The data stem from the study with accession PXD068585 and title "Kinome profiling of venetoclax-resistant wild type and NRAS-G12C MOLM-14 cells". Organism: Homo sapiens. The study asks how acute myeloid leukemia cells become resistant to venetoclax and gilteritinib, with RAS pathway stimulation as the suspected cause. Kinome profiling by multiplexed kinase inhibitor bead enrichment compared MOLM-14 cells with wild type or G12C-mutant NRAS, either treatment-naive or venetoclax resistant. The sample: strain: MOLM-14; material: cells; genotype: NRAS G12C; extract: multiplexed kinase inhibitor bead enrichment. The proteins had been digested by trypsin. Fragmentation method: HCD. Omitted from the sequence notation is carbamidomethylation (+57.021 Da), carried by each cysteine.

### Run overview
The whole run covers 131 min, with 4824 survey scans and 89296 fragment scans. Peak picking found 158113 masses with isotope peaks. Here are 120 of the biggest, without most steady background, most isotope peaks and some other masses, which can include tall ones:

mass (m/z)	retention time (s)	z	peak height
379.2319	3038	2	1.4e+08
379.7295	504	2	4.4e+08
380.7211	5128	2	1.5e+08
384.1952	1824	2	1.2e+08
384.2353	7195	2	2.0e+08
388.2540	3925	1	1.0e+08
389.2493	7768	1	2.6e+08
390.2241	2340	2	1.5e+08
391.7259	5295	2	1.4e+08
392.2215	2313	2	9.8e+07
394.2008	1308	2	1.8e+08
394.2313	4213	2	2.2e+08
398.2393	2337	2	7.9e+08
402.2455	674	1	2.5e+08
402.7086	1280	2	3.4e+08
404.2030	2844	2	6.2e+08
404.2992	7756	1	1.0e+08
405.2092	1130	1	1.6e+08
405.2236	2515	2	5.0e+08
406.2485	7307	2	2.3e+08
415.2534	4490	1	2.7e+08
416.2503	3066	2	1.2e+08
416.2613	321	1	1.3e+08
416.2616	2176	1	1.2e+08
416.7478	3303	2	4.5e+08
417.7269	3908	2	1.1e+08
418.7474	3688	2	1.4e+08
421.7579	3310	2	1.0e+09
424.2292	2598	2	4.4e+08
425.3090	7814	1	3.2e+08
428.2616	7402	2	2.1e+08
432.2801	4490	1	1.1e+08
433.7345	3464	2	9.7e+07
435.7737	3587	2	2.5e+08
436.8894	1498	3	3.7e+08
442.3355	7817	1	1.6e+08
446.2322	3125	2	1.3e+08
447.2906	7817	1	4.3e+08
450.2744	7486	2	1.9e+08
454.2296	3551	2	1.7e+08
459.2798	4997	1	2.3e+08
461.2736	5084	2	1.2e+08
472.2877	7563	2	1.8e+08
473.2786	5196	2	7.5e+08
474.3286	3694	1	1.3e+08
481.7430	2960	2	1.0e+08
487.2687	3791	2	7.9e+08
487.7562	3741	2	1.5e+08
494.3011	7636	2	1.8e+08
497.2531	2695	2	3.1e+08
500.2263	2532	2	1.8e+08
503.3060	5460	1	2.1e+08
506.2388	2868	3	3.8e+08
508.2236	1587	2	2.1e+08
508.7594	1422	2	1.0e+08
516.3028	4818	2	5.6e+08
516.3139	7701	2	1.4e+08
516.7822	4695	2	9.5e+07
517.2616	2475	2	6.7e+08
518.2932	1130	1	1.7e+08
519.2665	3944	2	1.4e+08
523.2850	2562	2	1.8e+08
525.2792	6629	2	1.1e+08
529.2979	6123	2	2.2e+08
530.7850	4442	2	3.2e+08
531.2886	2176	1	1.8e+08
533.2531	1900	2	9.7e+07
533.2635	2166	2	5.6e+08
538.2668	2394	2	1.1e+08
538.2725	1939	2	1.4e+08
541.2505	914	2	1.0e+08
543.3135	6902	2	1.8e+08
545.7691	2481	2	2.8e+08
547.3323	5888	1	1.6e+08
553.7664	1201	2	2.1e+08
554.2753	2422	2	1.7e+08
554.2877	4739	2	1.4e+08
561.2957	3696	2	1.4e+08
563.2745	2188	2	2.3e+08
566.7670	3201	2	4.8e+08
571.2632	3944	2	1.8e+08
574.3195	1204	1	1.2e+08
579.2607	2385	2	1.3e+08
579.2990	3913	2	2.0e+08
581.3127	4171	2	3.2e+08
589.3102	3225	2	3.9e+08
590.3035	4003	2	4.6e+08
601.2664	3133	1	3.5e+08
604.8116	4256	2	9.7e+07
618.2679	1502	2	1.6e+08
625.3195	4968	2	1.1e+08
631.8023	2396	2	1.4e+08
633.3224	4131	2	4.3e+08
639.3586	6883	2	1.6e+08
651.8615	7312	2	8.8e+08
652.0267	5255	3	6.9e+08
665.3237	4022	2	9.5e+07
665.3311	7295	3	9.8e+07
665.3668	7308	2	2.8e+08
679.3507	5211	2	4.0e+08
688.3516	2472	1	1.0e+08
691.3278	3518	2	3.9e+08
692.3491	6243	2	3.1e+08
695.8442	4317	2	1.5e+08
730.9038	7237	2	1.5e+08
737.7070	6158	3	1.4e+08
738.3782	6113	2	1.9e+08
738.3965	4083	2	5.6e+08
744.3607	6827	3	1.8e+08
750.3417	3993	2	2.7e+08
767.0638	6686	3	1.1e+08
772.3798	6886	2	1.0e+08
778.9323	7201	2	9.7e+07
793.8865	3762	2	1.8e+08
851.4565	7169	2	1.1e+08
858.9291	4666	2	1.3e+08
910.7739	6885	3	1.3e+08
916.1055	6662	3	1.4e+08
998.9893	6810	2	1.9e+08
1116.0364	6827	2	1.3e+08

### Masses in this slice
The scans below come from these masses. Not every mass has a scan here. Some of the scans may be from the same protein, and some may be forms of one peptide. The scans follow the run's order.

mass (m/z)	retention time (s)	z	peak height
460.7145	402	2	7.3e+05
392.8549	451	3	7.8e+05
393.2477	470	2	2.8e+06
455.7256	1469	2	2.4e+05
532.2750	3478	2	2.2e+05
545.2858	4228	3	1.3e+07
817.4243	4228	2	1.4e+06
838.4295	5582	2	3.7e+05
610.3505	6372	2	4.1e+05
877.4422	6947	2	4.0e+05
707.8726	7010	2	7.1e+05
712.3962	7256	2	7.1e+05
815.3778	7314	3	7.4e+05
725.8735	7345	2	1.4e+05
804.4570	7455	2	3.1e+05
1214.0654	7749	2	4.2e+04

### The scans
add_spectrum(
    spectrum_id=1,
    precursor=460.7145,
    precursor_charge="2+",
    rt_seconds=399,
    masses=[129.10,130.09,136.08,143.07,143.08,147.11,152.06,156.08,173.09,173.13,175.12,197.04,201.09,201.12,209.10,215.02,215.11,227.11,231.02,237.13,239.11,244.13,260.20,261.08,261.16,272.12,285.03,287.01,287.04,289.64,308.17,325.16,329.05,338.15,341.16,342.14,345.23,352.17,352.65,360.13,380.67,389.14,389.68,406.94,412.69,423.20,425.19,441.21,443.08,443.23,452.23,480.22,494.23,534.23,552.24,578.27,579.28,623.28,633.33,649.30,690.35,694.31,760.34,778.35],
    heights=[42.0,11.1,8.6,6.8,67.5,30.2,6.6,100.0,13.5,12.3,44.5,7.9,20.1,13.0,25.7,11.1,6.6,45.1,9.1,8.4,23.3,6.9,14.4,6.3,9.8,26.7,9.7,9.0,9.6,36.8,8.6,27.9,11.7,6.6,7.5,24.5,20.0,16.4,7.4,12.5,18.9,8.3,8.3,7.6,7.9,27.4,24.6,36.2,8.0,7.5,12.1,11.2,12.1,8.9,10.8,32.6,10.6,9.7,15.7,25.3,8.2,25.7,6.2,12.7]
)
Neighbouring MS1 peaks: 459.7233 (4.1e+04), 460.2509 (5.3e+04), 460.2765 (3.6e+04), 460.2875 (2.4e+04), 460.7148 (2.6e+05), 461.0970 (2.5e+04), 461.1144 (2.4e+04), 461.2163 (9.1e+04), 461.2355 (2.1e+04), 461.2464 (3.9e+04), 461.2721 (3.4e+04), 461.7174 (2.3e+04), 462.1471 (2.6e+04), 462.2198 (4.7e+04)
Leading candidate: AAEAHVDAH - 99%
Explained peaks: 143.08 is b2, 156.08 is y1, 173.09 is int. AE-28, 201.09 is int. AE, 209.10 is y2-18, 227.11 is y2, 237.13 is int. HV, 244.13 is a3, 272.12 is b3, 289.64 is y5(2+), 308.17 is int. AHV, 325.16 is y6(2+), 338.15 is int. EAH, 342.14 is y3, 380.67 is y7-18(2+), 389.68 is y7(2+), 423.20 is y4-18, 425.19 is y8(2+), 441.21 is y4, 452.23 is a5, 480.22 is b5, 578.27 is y5, 579.28 is b6, 649.30 is y6, 694.31 is b7, 760.34 is y7-18, 778.35 is y7

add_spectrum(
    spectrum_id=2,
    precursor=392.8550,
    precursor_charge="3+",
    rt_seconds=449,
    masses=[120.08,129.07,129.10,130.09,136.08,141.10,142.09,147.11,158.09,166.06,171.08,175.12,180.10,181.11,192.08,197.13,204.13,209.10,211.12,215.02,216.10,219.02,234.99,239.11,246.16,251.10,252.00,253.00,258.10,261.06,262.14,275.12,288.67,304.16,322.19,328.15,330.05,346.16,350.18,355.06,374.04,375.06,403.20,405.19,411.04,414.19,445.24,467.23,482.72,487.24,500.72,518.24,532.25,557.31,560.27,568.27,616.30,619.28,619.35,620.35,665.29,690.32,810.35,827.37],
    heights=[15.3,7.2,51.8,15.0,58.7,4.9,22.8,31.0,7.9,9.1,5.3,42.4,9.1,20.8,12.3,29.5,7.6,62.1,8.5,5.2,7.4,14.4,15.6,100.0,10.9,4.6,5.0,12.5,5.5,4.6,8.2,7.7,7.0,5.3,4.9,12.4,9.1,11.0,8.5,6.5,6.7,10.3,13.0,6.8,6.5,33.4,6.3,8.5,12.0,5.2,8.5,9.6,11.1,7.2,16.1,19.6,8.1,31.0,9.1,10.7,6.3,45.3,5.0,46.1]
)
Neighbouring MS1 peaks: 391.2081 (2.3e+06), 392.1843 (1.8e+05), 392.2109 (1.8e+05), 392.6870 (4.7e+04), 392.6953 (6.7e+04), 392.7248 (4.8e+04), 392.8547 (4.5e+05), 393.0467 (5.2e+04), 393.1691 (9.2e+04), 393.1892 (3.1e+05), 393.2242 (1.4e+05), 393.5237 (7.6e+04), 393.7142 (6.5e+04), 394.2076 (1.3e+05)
Leading candidate: [Acetyl]-VAHHASENNR - 85%
Explained peaks: 142.09 is b1, 158.09 is y1-17, 175.12 is y1, 322.19 is a3, 346.16 is int. AHH, 350.18 is b3, 403.20 is y3, 405.19 is y7-18(2+), 414.19 is y7(2+), 482.72 is y8(2+), 487.24 is b4, 518.24 is y9(2+), 532.25 is y4, 619.28 is y5, 690.32 is y6, 810.35 is y7-17, 827.37 is y7

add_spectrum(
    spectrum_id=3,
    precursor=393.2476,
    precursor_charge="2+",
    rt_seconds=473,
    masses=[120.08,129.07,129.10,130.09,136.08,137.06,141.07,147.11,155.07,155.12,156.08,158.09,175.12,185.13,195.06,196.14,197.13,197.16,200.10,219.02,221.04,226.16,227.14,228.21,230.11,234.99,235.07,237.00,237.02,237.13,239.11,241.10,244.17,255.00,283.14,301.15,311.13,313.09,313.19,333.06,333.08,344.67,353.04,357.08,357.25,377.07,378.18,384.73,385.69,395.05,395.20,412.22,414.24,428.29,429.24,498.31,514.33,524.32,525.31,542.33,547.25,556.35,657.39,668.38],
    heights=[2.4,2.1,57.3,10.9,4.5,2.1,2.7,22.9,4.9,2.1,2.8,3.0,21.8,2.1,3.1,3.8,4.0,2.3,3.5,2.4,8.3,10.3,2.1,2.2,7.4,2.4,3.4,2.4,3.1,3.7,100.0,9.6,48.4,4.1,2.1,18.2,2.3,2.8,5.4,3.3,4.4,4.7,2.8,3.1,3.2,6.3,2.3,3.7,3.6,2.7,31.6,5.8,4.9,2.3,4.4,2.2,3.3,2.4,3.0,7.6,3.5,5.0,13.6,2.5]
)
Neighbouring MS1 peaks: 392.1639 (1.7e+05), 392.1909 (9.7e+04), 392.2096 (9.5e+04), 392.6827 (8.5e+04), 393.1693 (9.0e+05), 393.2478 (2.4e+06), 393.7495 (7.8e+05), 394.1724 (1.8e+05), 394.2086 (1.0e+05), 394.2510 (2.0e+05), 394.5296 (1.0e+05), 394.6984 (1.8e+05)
Leading candidate: KTQALPK - 99%
Explained peaks: 129.10 is y1-18, 130.09 is y1-17, 147.11 is y1, 226.16 is y2-18, 227.14 is y2-17, 244.17 is y2, 283.14 is int. TQA-18, 301.15 is int. TQA, 313.19 is int. QAL, 357.25 is y3, 384.73 is precursor-17(2+), 412.22 is b4-17, 414.24 is int. TQAL, 428.29 is y4, 429.24 is b4, 514.33 is a5, 524.32 is b5-18, 525.31 is b5-17, 542.33 is b5, 556.35 is y5, 657.39 is y6

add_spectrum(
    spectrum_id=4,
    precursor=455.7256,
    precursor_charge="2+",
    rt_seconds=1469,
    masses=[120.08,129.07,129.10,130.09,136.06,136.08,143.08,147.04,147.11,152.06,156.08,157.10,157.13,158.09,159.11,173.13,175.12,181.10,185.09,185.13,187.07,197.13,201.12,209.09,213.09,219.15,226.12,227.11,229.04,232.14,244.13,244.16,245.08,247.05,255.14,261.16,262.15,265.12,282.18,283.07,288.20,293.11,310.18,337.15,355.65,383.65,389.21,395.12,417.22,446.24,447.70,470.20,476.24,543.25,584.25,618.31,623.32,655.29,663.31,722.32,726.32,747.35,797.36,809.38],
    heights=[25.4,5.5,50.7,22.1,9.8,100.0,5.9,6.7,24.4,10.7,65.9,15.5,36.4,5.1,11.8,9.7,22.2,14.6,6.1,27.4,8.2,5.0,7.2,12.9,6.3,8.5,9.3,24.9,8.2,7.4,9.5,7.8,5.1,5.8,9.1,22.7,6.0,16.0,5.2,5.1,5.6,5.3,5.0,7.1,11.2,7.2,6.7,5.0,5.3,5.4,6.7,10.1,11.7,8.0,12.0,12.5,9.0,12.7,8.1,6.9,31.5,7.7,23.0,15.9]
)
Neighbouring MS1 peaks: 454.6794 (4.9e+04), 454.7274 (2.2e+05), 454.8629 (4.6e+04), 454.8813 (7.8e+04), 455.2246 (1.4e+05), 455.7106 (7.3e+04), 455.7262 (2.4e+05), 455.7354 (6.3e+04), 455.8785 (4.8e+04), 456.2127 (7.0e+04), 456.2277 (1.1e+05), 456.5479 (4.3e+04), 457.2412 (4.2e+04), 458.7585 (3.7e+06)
Leading candidate: LAAANCYK - 99%
Explained peaks: 129.10 is y1-18, 130.09 is y1-17, 136.08 is imm(Y), 147.11 is y1, 157.13 is a2, 185.13 is b2, 310.18 is y2, 470.20 is y3, 584.25 is y4, 655.29 is y5, 726.32 is y6, 797.36 is y7

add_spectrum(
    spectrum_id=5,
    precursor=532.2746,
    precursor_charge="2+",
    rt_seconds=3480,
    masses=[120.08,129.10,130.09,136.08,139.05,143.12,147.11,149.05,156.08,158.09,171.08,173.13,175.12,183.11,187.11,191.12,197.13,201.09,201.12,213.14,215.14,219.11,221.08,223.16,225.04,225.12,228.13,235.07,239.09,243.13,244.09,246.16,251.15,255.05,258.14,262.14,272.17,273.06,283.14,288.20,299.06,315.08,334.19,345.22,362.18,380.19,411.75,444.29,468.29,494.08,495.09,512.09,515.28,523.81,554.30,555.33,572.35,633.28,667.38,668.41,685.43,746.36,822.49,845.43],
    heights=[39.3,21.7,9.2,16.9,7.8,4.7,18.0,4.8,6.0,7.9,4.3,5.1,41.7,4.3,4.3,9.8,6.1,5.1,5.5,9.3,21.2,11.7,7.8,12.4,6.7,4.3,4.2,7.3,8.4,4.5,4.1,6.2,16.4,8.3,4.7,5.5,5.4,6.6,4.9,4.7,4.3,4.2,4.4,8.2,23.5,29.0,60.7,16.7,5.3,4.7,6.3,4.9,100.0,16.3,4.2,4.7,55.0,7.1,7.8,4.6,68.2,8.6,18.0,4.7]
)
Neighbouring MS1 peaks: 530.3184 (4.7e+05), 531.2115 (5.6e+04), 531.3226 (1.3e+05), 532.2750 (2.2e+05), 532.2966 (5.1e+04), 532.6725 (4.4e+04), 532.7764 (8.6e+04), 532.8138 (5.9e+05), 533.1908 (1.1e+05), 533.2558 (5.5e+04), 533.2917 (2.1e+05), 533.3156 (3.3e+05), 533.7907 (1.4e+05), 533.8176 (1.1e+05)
Leading candidate: FAVLDQDQK - 75%
Explained peaks: 120.08 is imm(F), 129.10 is y1-18, 130.09 is y1-17, 147.11 is y1, 191.12 is a2, 219.11 is b2, 258.14 is y2-17, 633.28 is y5, 746.36 is y6, 845.43 is y7

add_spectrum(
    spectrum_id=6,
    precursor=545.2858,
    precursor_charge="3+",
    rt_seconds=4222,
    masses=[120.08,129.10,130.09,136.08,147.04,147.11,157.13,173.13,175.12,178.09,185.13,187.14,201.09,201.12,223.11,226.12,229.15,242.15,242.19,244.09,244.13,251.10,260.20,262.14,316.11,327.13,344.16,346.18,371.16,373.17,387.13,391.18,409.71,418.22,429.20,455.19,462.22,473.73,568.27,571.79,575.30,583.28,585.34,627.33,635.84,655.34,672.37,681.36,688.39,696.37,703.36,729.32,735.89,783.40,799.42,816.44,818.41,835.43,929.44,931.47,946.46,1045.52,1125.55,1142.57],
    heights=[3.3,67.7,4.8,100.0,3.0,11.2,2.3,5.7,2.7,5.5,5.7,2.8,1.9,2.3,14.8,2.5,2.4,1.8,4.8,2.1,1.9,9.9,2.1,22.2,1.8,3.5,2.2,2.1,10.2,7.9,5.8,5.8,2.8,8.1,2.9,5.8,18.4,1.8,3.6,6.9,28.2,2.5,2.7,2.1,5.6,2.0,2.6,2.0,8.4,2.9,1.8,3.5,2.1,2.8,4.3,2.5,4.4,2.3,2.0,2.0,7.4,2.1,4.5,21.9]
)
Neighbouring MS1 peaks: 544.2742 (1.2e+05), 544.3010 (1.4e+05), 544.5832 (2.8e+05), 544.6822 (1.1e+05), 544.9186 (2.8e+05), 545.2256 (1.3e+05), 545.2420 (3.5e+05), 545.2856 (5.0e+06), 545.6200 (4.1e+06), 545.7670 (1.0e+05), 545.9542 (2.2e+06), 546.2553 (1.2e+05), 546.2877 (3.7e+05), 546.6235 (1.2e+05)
Leading candidate: YSLKPNDQILAEDK - 99%
Explained peaks: 129.10 is y1-18, 130.09 is y1-17, 136.08 is imm(Y), 147.11 is y1, 157.13 is int. LA-28, 173.13 is int. SL-28, 185.13 is int. LA, 201.09 is int. AE, 201.12 is int. SL, 223.11 is a2, 242.15 is int. QI, 242.19 is int. LK, 244.09 is int. DQ, 244.13 is y2-18, 251.10 is b2, 262.14 is y2, 316.11 is int. AED, 327.13 is int. PND, 346.18 is b3-18, 373.17 is y3-18, 391.18 is y3, 409.71 is b7(2+), 429.20 is int. LAED, 455.19 is int. PNDQ, 462.22 is y4, 473.73 is b8(2+), 568.27 is int. PNDQI, 571.79 is y10(2+), 575.30 is y5, 627.33 is y11-17(2+), 635.84 is y11(2+), 681.36 is int. PNDQIL, 688.39 is y6, 735.89 is y13(2+), 799.42 is y7-17, 816.44 is y7, 818.41 is b7, 929.44 is b8-17, 931.47 is y8, 946.46 is b8, 1045.52 is y9, 1125.55 is y10-17, 1142.57 is y10

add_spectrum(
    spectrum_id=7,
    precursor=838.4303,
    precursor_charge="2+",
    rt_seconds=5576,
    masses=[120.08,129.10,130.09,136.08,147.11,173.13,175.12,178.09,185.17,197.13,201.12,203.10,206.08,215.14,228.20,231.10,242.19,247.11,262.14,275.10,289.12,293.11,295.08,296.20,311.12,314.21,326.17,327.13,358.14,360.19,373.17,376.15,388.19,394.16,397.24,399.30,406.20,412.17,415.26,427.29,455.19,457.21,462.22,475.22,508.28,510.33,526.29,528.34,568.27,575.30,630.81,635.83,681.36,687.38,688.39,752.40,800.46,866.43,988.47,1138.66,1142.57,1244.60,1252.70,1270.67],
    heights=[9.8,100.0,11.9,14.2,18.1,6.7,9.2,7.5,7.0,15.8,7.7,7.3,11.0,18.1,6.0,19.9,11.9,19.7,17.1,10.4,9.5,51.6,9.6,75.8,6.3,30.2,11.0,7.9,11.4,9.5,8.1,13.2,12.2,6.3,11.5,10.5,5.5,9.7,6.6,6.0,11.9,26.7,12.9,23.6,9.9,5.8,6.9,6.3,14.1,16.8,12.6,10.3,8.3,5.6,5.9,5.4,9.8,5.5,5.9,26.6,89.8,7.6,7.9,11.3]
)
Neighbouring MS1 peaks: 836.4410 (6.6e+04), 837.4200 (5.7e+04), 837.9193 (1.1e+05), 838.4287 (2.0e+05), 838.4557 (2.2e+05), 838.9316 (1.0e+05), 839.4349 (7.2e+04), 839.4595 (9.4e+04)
Relative to scan 6, the neutral mass is about 42.01 Da heavier. Recurring here: that scan's y1, y2, y4, y5, y6, y10 and y11(2+). Shifted by that mass: that scan's b2 to 293.11, b8 to 988.47.
Leading candidate: [Acetyl]-YSLKPNDQILAEDK - 85%
Explained peaks: 129.10 is y1-18, 130.09 is y1-17, 136.08 is imm(Y), 147.11 is y1, 178.09 is a1, 206.08 is b1, 262.14 is y2, 275.10 is b2-18, 293.11 is b2, 327.13 is int. PND, 373.17 is y3-18, 388.19 is b3-18, 406.20 is b3, 455.19 is int. PNDQ, 462.22 is y4, 568.27 is int. PNDQI, 575.30 is y5, 635.83 is y11(2+), 681.36 is int. PNDQIL, 688.39 is y6, 988.47 is b8, 1142.57 is y10, 1270.67 is y11

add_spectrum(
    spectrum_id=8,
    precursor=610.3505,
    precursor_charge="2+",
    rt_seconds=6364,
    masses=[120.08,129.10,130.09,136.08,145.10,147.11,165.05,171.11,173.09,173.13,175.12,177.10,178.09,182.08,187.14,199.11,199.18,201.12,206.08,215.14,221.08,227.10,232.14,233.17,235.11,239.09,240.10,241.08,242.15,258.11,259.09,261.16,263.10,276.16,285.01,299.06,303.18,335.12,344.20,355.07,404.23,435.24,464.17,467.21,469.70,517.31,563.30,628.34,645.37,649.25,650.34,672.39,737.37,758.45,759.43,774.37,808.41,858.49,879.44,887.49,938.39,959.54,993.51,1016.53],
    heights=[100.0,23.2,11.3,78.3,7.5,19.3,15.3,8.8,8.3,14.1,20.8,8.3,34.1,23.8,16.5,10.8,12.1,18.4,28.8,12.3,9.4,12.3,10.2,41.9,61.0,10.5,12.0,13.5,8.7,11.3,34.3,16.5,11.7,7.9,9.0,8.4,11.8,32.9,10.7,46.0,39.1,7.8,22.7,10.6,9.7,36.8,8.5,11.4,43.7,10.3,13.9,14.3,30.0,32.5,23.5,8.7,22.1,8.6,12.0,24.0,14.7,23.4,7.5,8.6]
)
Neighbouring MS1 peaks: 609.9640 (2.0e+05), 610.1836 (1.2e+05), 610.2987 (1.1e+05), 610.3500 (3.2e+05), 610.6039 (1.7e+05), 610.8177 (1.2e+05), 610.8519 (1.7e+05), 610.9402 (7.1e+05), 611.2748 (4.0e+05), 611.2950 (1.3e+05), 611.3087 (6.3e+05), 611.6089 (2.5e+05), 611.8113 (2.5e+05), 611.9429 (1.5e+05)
Leading candidate: FLTVSPESVLK - 95%
Explained peaks: 120.08 is imm(F), 129.10 is y1-18, 130.09 is y1-17, 147.11 is y1, 233.17 is a2, 261.16 is b2, 344.20 is b3-18, 672.39 is y6, 759.43 is y7, 858.49 is y8, 959.54 is y9

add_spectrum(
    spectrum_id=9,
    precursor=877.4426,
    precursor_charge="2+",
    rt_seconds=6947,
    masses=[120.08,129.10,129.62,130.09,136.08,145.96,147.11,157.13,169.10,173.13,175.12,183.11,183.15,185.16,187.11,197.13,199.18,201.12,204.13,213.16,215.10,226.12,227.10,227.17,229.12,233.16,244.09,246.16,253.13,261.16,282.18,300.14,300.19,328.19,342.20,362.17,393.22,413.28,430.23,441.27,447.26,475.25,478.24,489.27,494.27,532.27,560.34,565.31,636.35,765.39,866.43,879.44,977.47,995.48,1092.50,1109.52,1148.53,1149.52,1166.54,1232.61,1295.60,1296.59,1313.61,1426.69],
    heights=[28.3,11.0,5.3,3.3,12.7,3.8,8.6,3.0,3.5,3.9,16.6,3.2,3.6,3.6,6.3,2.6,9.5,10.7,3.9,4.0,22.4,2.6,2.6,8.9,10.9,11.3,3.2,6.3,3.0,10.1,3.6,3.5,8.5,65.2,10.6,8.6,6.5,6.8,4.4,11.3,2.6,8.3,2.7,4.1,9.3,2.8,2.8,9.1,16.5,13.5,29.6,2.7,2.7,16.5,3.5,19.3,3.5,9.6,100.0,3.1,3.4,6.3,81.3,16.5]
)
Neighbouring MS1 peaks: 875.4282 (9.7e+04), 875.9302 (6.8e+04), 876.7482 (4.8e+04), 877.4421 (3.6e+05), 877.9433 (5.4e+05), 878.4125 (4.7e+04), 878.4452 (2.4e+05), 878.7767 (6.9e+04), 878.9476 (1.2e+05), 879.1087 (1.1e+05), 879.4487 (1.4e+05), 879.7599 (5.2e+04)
Leading candidate: VDILFGNETEAATFAR - 99%
Explained peaks: 120.08 is imm(F), 175.12 is y1, 187.11 is a2, 199.18 is int. IL-28, 201.12 is int. DI-28, 215.10 is b2, 227.17 is int. IL, 229.12 is int. DI, 233.16 is int. LF-28, 244.09 is int. NE, 246.16 is y2, 261.16 is int. LF, 300.19 is a3, 328.19 is b3, 342.20 is int. DIL, 393.22 is y3, 413.28 is a4, 441.27 is b4, 489.27 is int. DILF, 494.27 is y4, 565.31 is y5, 636.35 is y6, 765.39 is y7, 866.43 is y8, 977.47 is y9-18, 995.48 is y9, 1092.50 is y10-17, 1109.52 is y10, 1148.53 is y11-18, 1149.52 is y11-17, 1166.54 is y11, 1295.60 is y12-18, 1296.59 is y12-17, 1313.61 is y12, 1426.69 is y13

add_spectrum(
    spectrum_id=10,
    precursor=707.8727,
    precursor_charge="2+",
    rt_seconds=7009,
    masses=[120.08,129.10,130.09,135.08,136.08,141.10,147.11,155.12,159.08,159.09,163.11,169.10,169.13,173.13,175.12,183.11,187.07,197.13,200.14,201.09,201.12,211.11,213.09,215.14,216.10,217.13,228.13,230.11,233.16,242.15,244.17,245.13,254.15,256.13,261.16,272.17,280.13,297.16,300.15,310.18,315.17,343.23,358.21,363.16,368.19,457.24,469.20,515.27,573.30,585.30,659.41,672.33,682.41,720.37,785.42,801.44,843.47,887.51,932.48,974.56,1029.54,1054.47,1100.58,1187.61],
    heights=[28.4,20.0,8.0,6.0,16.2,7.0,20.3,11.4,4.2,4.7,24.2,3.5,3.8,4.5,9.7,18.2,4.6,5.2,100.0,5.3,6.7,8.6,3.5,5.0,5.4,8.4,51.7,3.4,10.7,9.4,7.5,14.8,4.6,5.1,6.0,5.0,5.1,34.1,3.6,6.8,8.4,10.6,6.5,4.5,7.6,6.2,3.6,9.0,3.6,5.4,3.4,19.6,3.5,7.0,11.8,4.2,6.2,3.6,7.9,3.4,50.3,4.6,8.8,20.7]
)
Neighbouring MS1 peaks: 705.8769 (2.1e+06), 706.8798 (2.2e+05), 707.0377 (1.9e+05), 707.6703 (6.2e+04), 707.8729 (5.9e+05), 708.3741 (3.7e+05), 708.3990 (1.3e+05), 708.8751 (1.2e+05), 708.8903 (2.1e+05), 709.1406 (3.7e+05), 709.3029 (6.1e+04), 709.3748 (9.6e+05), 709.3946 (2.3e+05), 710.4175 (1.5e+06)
Leading candidate: NLSAPFISQFYK - 99%
Explained peaks: 120.08 is imm(F), 129.10 is y1-18, 130.09 is y1-17, 136.08 is imm(Y), 141.10 is int. AP-28, 147.11 is y1, 159.08 is int. SA, 169.10 is int. AP, 173.13 is int. LS-28, 183.11 is int. LS-18, 200.14 is a2, 201.12 is int. LS, 211.11 is b2-17, 216.10 is int. SQ, 217.13 is int. PF-28, 228.13 is b2, 233.16 is int. FI-28, 245.13 is int. PF, 256.13 is int. SAP, 261.16 is int. FI, 297.16 is b3-18, 310.18 is y2, 315.17 is b3, 358.21 is int. PFI, 363.16 is int. SQF, 368.19 is b4-18, 457.24 is y3, 515.27 is y8(2+), 573.30 is int. PFISQ, 585.30 is y4, 672.33 is y5, 720.37 is int. PFISQF, 785.42 is y6, 932.48 is y7, 1029.54 is y8, 1100.58 is y9, 1187.61 is y10

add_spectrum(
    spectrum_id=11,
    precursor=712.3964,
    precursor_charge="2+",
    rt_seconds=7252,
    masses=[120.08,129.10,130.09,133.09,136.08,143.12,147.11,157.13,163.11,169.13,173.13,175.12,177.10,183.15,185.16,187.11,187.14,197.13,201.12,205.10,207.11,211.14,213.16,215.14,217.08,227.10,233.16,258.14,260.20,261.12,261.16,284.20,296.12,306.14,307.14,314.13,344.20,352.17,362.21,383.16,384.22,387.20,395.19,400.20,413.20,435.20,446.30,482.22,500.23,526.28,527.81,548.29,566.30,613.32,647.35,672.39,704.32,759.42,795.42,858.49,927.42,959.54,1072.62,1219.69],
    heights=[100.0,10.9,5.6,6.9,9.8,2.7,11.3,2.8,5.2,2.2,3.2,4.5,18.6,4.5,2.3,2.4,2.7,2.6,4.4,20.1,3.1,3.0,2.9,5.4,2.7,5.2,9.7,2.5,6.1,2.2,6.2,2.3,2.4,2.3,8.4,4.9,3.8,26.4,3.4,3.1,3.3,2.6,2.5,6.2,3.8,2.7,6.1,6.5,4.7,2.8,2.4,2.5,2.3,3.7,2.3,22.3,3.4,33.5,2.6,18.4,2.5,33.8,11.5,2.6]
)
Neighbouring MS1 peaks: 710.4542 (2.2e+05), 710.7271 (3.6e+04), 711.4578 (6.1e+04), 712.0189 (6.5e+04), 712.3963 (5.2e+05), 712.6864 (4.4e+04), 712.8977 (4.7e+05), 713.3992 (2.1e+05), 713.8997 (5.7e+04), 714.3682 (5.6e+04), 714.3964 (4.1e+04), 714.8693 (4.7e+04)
Relative to scan 8, this peptide measures about 204.09 Da heavier. Shared peaks include that scan's y1, y6, y7, y8 and y9.
Leading candidate: GFFLTVSPESVLK - 99%
Explained peaks: 120.08 is imm(F), 129.10 is y1-18, 130.09 is y1-17, 147.11 is y1, 173.13 is int. TV-28, 177.10 is a2, 185.16 is int. VL-28, 187.11 is int. VS, 187.14 is int. LT-28, 197.13 is int. LT-18, 201.12 is int. TV, 205.10 is b2, 213.16 is int. VL, 215.14 is int. LT, 217.08 is int. ES, 227.10 is int. PE, 233.16 is int. FL-28, 260.20 is y2, 261.16 is int. FL, 296.12 is int. SPE-18, 314.13 is int. SPE, 344.20 is int. FLT-18, 352.17 is b3, 362.21 is int. FLT, 413.20 is int. VSPE, 446.30 is y4, 526.28 is int. PESVL, 527.81 is y10-18(2+), 548.29 is b5-18, 566.30 is b5, 647.35 is b6-18, 672.39 is y6, 759.42 is y7, 858.49 is y8, 959.54 is y9, 1072.62 is y10, 1219.69 is y11

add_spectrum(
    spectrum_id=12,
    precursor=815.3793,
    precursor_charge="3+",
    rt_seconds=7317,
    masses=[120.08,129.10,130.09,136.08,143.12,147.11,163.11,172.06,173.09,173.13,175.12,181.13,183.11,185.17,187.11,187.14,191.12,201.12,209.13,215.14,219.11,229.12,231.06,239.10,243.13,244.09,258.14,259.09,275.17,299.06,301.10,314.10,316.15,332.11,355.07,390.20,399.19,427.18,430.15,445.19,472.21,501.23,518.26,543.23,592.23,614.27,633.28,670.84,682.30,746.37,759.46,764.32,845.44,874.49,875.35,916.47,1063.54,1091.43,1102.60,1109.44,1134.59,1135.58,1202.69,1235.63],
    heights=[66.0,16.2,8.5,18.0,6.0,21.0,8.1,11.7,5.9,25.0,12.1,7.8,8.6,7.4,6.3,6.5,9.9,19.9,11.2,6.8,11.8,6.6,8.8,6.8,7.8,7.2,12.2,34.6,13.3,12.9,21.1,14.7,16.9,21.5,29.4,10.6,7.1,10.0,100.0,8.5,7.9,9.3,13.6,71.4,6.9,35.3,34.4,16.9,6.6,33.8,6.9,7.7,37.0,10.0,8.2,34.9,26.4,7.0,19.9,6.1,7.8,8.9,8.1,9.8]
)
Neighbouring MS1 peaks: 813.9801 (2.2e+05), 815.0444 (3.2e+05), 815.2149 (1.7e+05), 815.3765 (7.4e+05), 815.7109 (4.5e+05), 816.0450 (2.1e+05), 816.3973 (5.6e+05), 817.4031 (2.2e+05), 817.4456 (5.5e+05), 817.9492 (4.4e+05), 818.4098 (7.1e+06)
Leading candidate: DDTIM[Oxidation]ATESEVTAFAVLDQDQK at M+1 - 99%
Explained peaks: 120.08 is imm(F), 129.10 is y1-18, 130.09 is y1-17, 147.11 is y1, 173.09 is int. AT, 173.13 is int. VT-28, 183.11 is int. VT-18, 187.14 is int. TI-28, 191.12 is int. AF-28, 201.12 is int. VT, 215.14 is int. TI, 219.11 is int. AF, 229.12 is int. EV, 231.06 is b2, 244.09 is int. DQ, 258.14 is y2-17, 275.17 is y2, 314.10 is b3-18, 316.15 is int. SEV, 332.11 is b3, 390.20 is y3, 427.18 is b4-18, 445.19 is b4, 472.21 is int. LDQD, 501.23 is y4-17, 518.26 is y4, 592.23 is b5, 633.28 is y5, 746.37 is y6, 764.32 is b7, 845.44 is y7, 875.35 is b8-18, 916.47 is y8, 1063.54 is y9, 1091.43 is b10-18, 1109.44 is b10, 1134.59 is y10, 1235.63 is y11

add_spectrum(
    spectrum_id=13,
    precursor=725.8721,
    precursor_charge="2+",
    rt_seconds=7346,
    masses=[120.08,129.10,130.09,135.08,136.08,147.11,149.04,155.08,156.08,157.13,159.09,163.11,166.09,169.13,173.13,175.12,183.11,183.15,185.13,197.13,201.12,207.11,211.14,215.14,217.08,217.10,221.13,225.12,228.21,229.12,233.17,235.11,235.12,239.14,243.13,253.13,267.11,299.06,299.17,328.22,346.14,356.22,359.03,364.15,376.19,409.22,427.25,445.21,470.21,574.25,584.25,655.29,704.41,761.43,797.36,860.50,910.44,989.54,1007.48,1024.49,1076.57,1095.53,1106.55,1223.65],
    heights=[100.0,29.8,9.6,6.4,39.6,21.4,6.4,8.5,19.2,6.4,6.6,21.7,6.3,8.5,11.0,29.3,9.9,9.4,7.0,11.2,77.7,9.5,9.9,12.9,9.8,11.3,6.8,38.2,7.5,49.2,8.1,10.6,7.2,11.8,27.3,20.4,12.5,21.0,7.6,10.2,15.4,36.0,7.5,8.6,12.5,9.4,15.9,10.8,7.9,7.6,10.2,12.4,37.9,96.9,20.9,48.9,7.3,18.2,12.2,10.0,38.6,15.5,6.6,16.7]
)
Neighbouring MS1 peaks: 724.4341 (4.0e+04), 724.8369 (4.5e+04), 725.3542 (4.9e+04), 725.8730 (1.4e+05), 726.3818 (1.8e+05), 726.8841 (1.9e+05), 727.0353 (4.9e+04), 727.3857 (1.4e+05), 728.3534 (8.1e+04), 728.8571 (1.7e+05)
Relative to scan 4, this peptide measures about 540.29 Da heavier. The peaks in common include that scan's y1, y3, y4, y5 and y7.
Leading candidate: [Acetyl]-SLIANLAAANCYK - 90%
Explained peaks: 129.10 is y1-18, 130.09 is y1-17, 136.08 is imm(Y), 147.11 is y1, 215.14 is a2, 225.12 is b2-18, 243.13 is b2, 299.17 is int. IAN, 328.22 is a3, 356.22 is b3, 427.25 is b4, 470.21 is y3, 584.25 is y4, 655.29 is y5, 797.36 is y7, 910.44 is y8, 1024.49 is y9, 1095.53 is y10

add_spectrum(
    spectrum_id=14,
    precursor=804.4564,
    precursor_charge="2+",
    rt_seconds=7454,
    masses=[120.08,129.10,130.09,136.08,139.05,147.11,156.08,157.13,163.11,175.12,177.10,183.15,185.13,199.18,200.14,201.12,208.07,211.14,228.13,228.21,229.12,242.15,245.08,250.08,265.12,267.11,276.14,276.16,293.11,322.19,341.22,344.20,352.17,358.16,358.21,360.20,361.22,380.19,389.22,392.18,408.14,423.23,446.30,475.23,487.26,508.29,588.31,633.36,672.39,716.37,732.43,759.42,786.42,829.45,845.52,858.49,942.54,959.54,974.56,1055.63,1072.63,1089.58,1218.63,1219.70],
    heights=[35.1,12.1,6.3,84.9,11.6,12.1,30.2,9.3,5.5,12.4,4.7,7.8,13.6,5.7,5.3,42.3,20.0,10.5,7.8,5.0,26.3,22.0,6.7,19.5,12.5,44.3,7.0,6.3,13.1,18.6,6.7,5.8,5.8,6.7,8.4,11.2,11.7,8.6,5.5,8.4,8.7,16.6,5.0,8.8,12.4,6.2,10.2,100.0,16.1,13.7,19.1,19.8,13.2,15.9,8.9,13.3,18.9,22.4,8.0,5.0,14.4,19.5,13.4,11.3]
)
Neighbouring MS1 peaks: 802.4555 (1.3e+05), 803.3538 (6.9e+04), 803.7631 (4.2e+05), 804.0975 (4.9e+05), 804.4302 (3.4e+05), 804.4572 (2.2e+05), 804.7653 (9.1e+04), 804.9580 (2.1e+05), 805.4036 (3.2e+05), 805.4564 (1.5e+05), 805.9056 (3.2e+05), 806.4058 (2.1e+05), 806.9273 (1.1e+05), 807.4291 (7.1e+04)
Relative to scan 11, this peptide measures about 184.12 Da heavier. Recurring here: that scan's y1, y4, y6, y7, y8, y9, y10 and y11. Moved by the same mass: scan 11's b2 to 389.22 (b4 here).
Leading candidate: IAGFFLTVSPESVLK - 99%
Explained peaks: 120.08 is imm(F), 129.10 is y1-18, 130.09 is y1-17, 147.11 is y1, 157.13 is a2, 185.13 is b2, 242.15 is b3, 276.14 is int. AGF, 352.17 is int. GFF, 361.22 is a4, 389.22 is b4, 446.30 is y4, 672.39 is y6, 759.42 is y7, 858.49 is y8, 959.54 is y9, 1072.63 is y10, 1219.70 is y11

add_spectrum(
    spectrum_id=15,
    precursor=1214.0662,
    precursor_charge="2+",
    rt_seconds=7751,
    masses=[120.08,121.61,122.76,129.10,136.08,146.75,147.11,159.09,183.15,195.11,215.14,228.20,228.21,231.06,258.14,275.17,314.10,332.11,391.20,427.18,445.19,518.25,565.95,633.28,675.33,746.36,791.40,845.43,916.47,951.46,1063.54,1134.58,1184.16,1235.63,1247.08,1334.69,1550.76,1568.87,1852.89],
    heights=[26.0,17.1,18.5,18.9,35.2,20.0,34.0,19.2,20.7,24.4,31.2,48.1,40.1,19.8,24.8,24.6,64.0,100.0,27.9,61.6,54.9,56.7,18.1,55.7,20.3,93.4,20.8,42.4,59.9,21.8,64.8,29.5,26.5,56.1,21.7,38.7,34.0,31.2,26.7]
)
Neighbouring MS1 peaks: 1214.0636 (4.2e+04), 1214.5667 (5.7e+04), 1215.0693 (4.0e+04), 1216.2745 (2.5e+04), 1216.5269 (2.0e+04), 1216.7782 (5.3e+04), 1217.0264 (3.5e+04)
Leading candidate: DDTIMATESEVTAFAVLDQDQK - 99%
Explained peaks: 120.08 is imm(F), 129.10 is y1-18, 147.11 is y1, 215.14 is int. TI, 231.06 is b2, 258.14 is y2-17, 275.17 is y2, 314.10 is b3-18, 332.11 is b3, 391.20 is int. TAFA, 427.18 is b4-18, 445.19 is b4, 518.25 is y4, 633.28 is y5, 746.36 is y6, 845.43 is y7, 916.47 is y8, 1063.54 is y9, 1134.58 is y10, 1235.63 is y11, 1334.69 is y12, 1550.76 is y14

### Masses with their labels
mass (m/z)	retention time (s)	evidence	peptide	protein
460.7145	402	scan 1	AAEAHVDAH	ADK
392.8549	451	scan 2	[Acetyl]-VAHHASENNR	ADK
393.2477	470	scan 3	KTQALPK	ADK
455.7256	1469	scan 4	LAAANCYK	ADK
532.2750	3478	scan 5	FAVLDQDQK (uncertain)	ADK, if the peptide is right
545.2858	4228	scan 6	YSLKPNDQILAEDK	ADK
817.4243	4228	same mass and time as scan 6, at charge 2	YSLKPNDQILAEDK	ADK
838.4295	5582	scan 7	[Acetyl]-YSLKPNDQILAEDK	ADK
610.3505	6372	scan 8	FLTVSPESVLK	ADK
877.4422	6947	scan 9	VDILFGNETEAATFAR	ADK
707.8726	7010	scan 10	NLSAPFISQFYK	ADK
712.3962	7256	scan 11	GFFLTVSPESVLK	ADK
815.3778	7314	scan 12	DDTIM[Oxidation]ATESEVTAFAVLDQDQK at M+1	ADK
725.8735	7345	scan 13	[Acetyl]-SLIANLAAANCYK	ADK
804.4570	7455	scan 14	IAGFFLTVSPESVLK	ADK
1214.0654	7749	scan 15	DDTIMATESEVTAFAVLDQDQK	ADK

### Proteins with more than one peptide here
- Scans 1, 2, 3, 4, 6, 7, 8, 9, 10, 11, 12, 13, 14 and 15: 12 peptides of Adenosine kinase (ADK, P55263). These scans cover residues 48-61, 120-128, 150-162, 184-208, 213-224, 234-249, 264-270 and 286-307 of its 362 residues. Scan 5 may belong here too.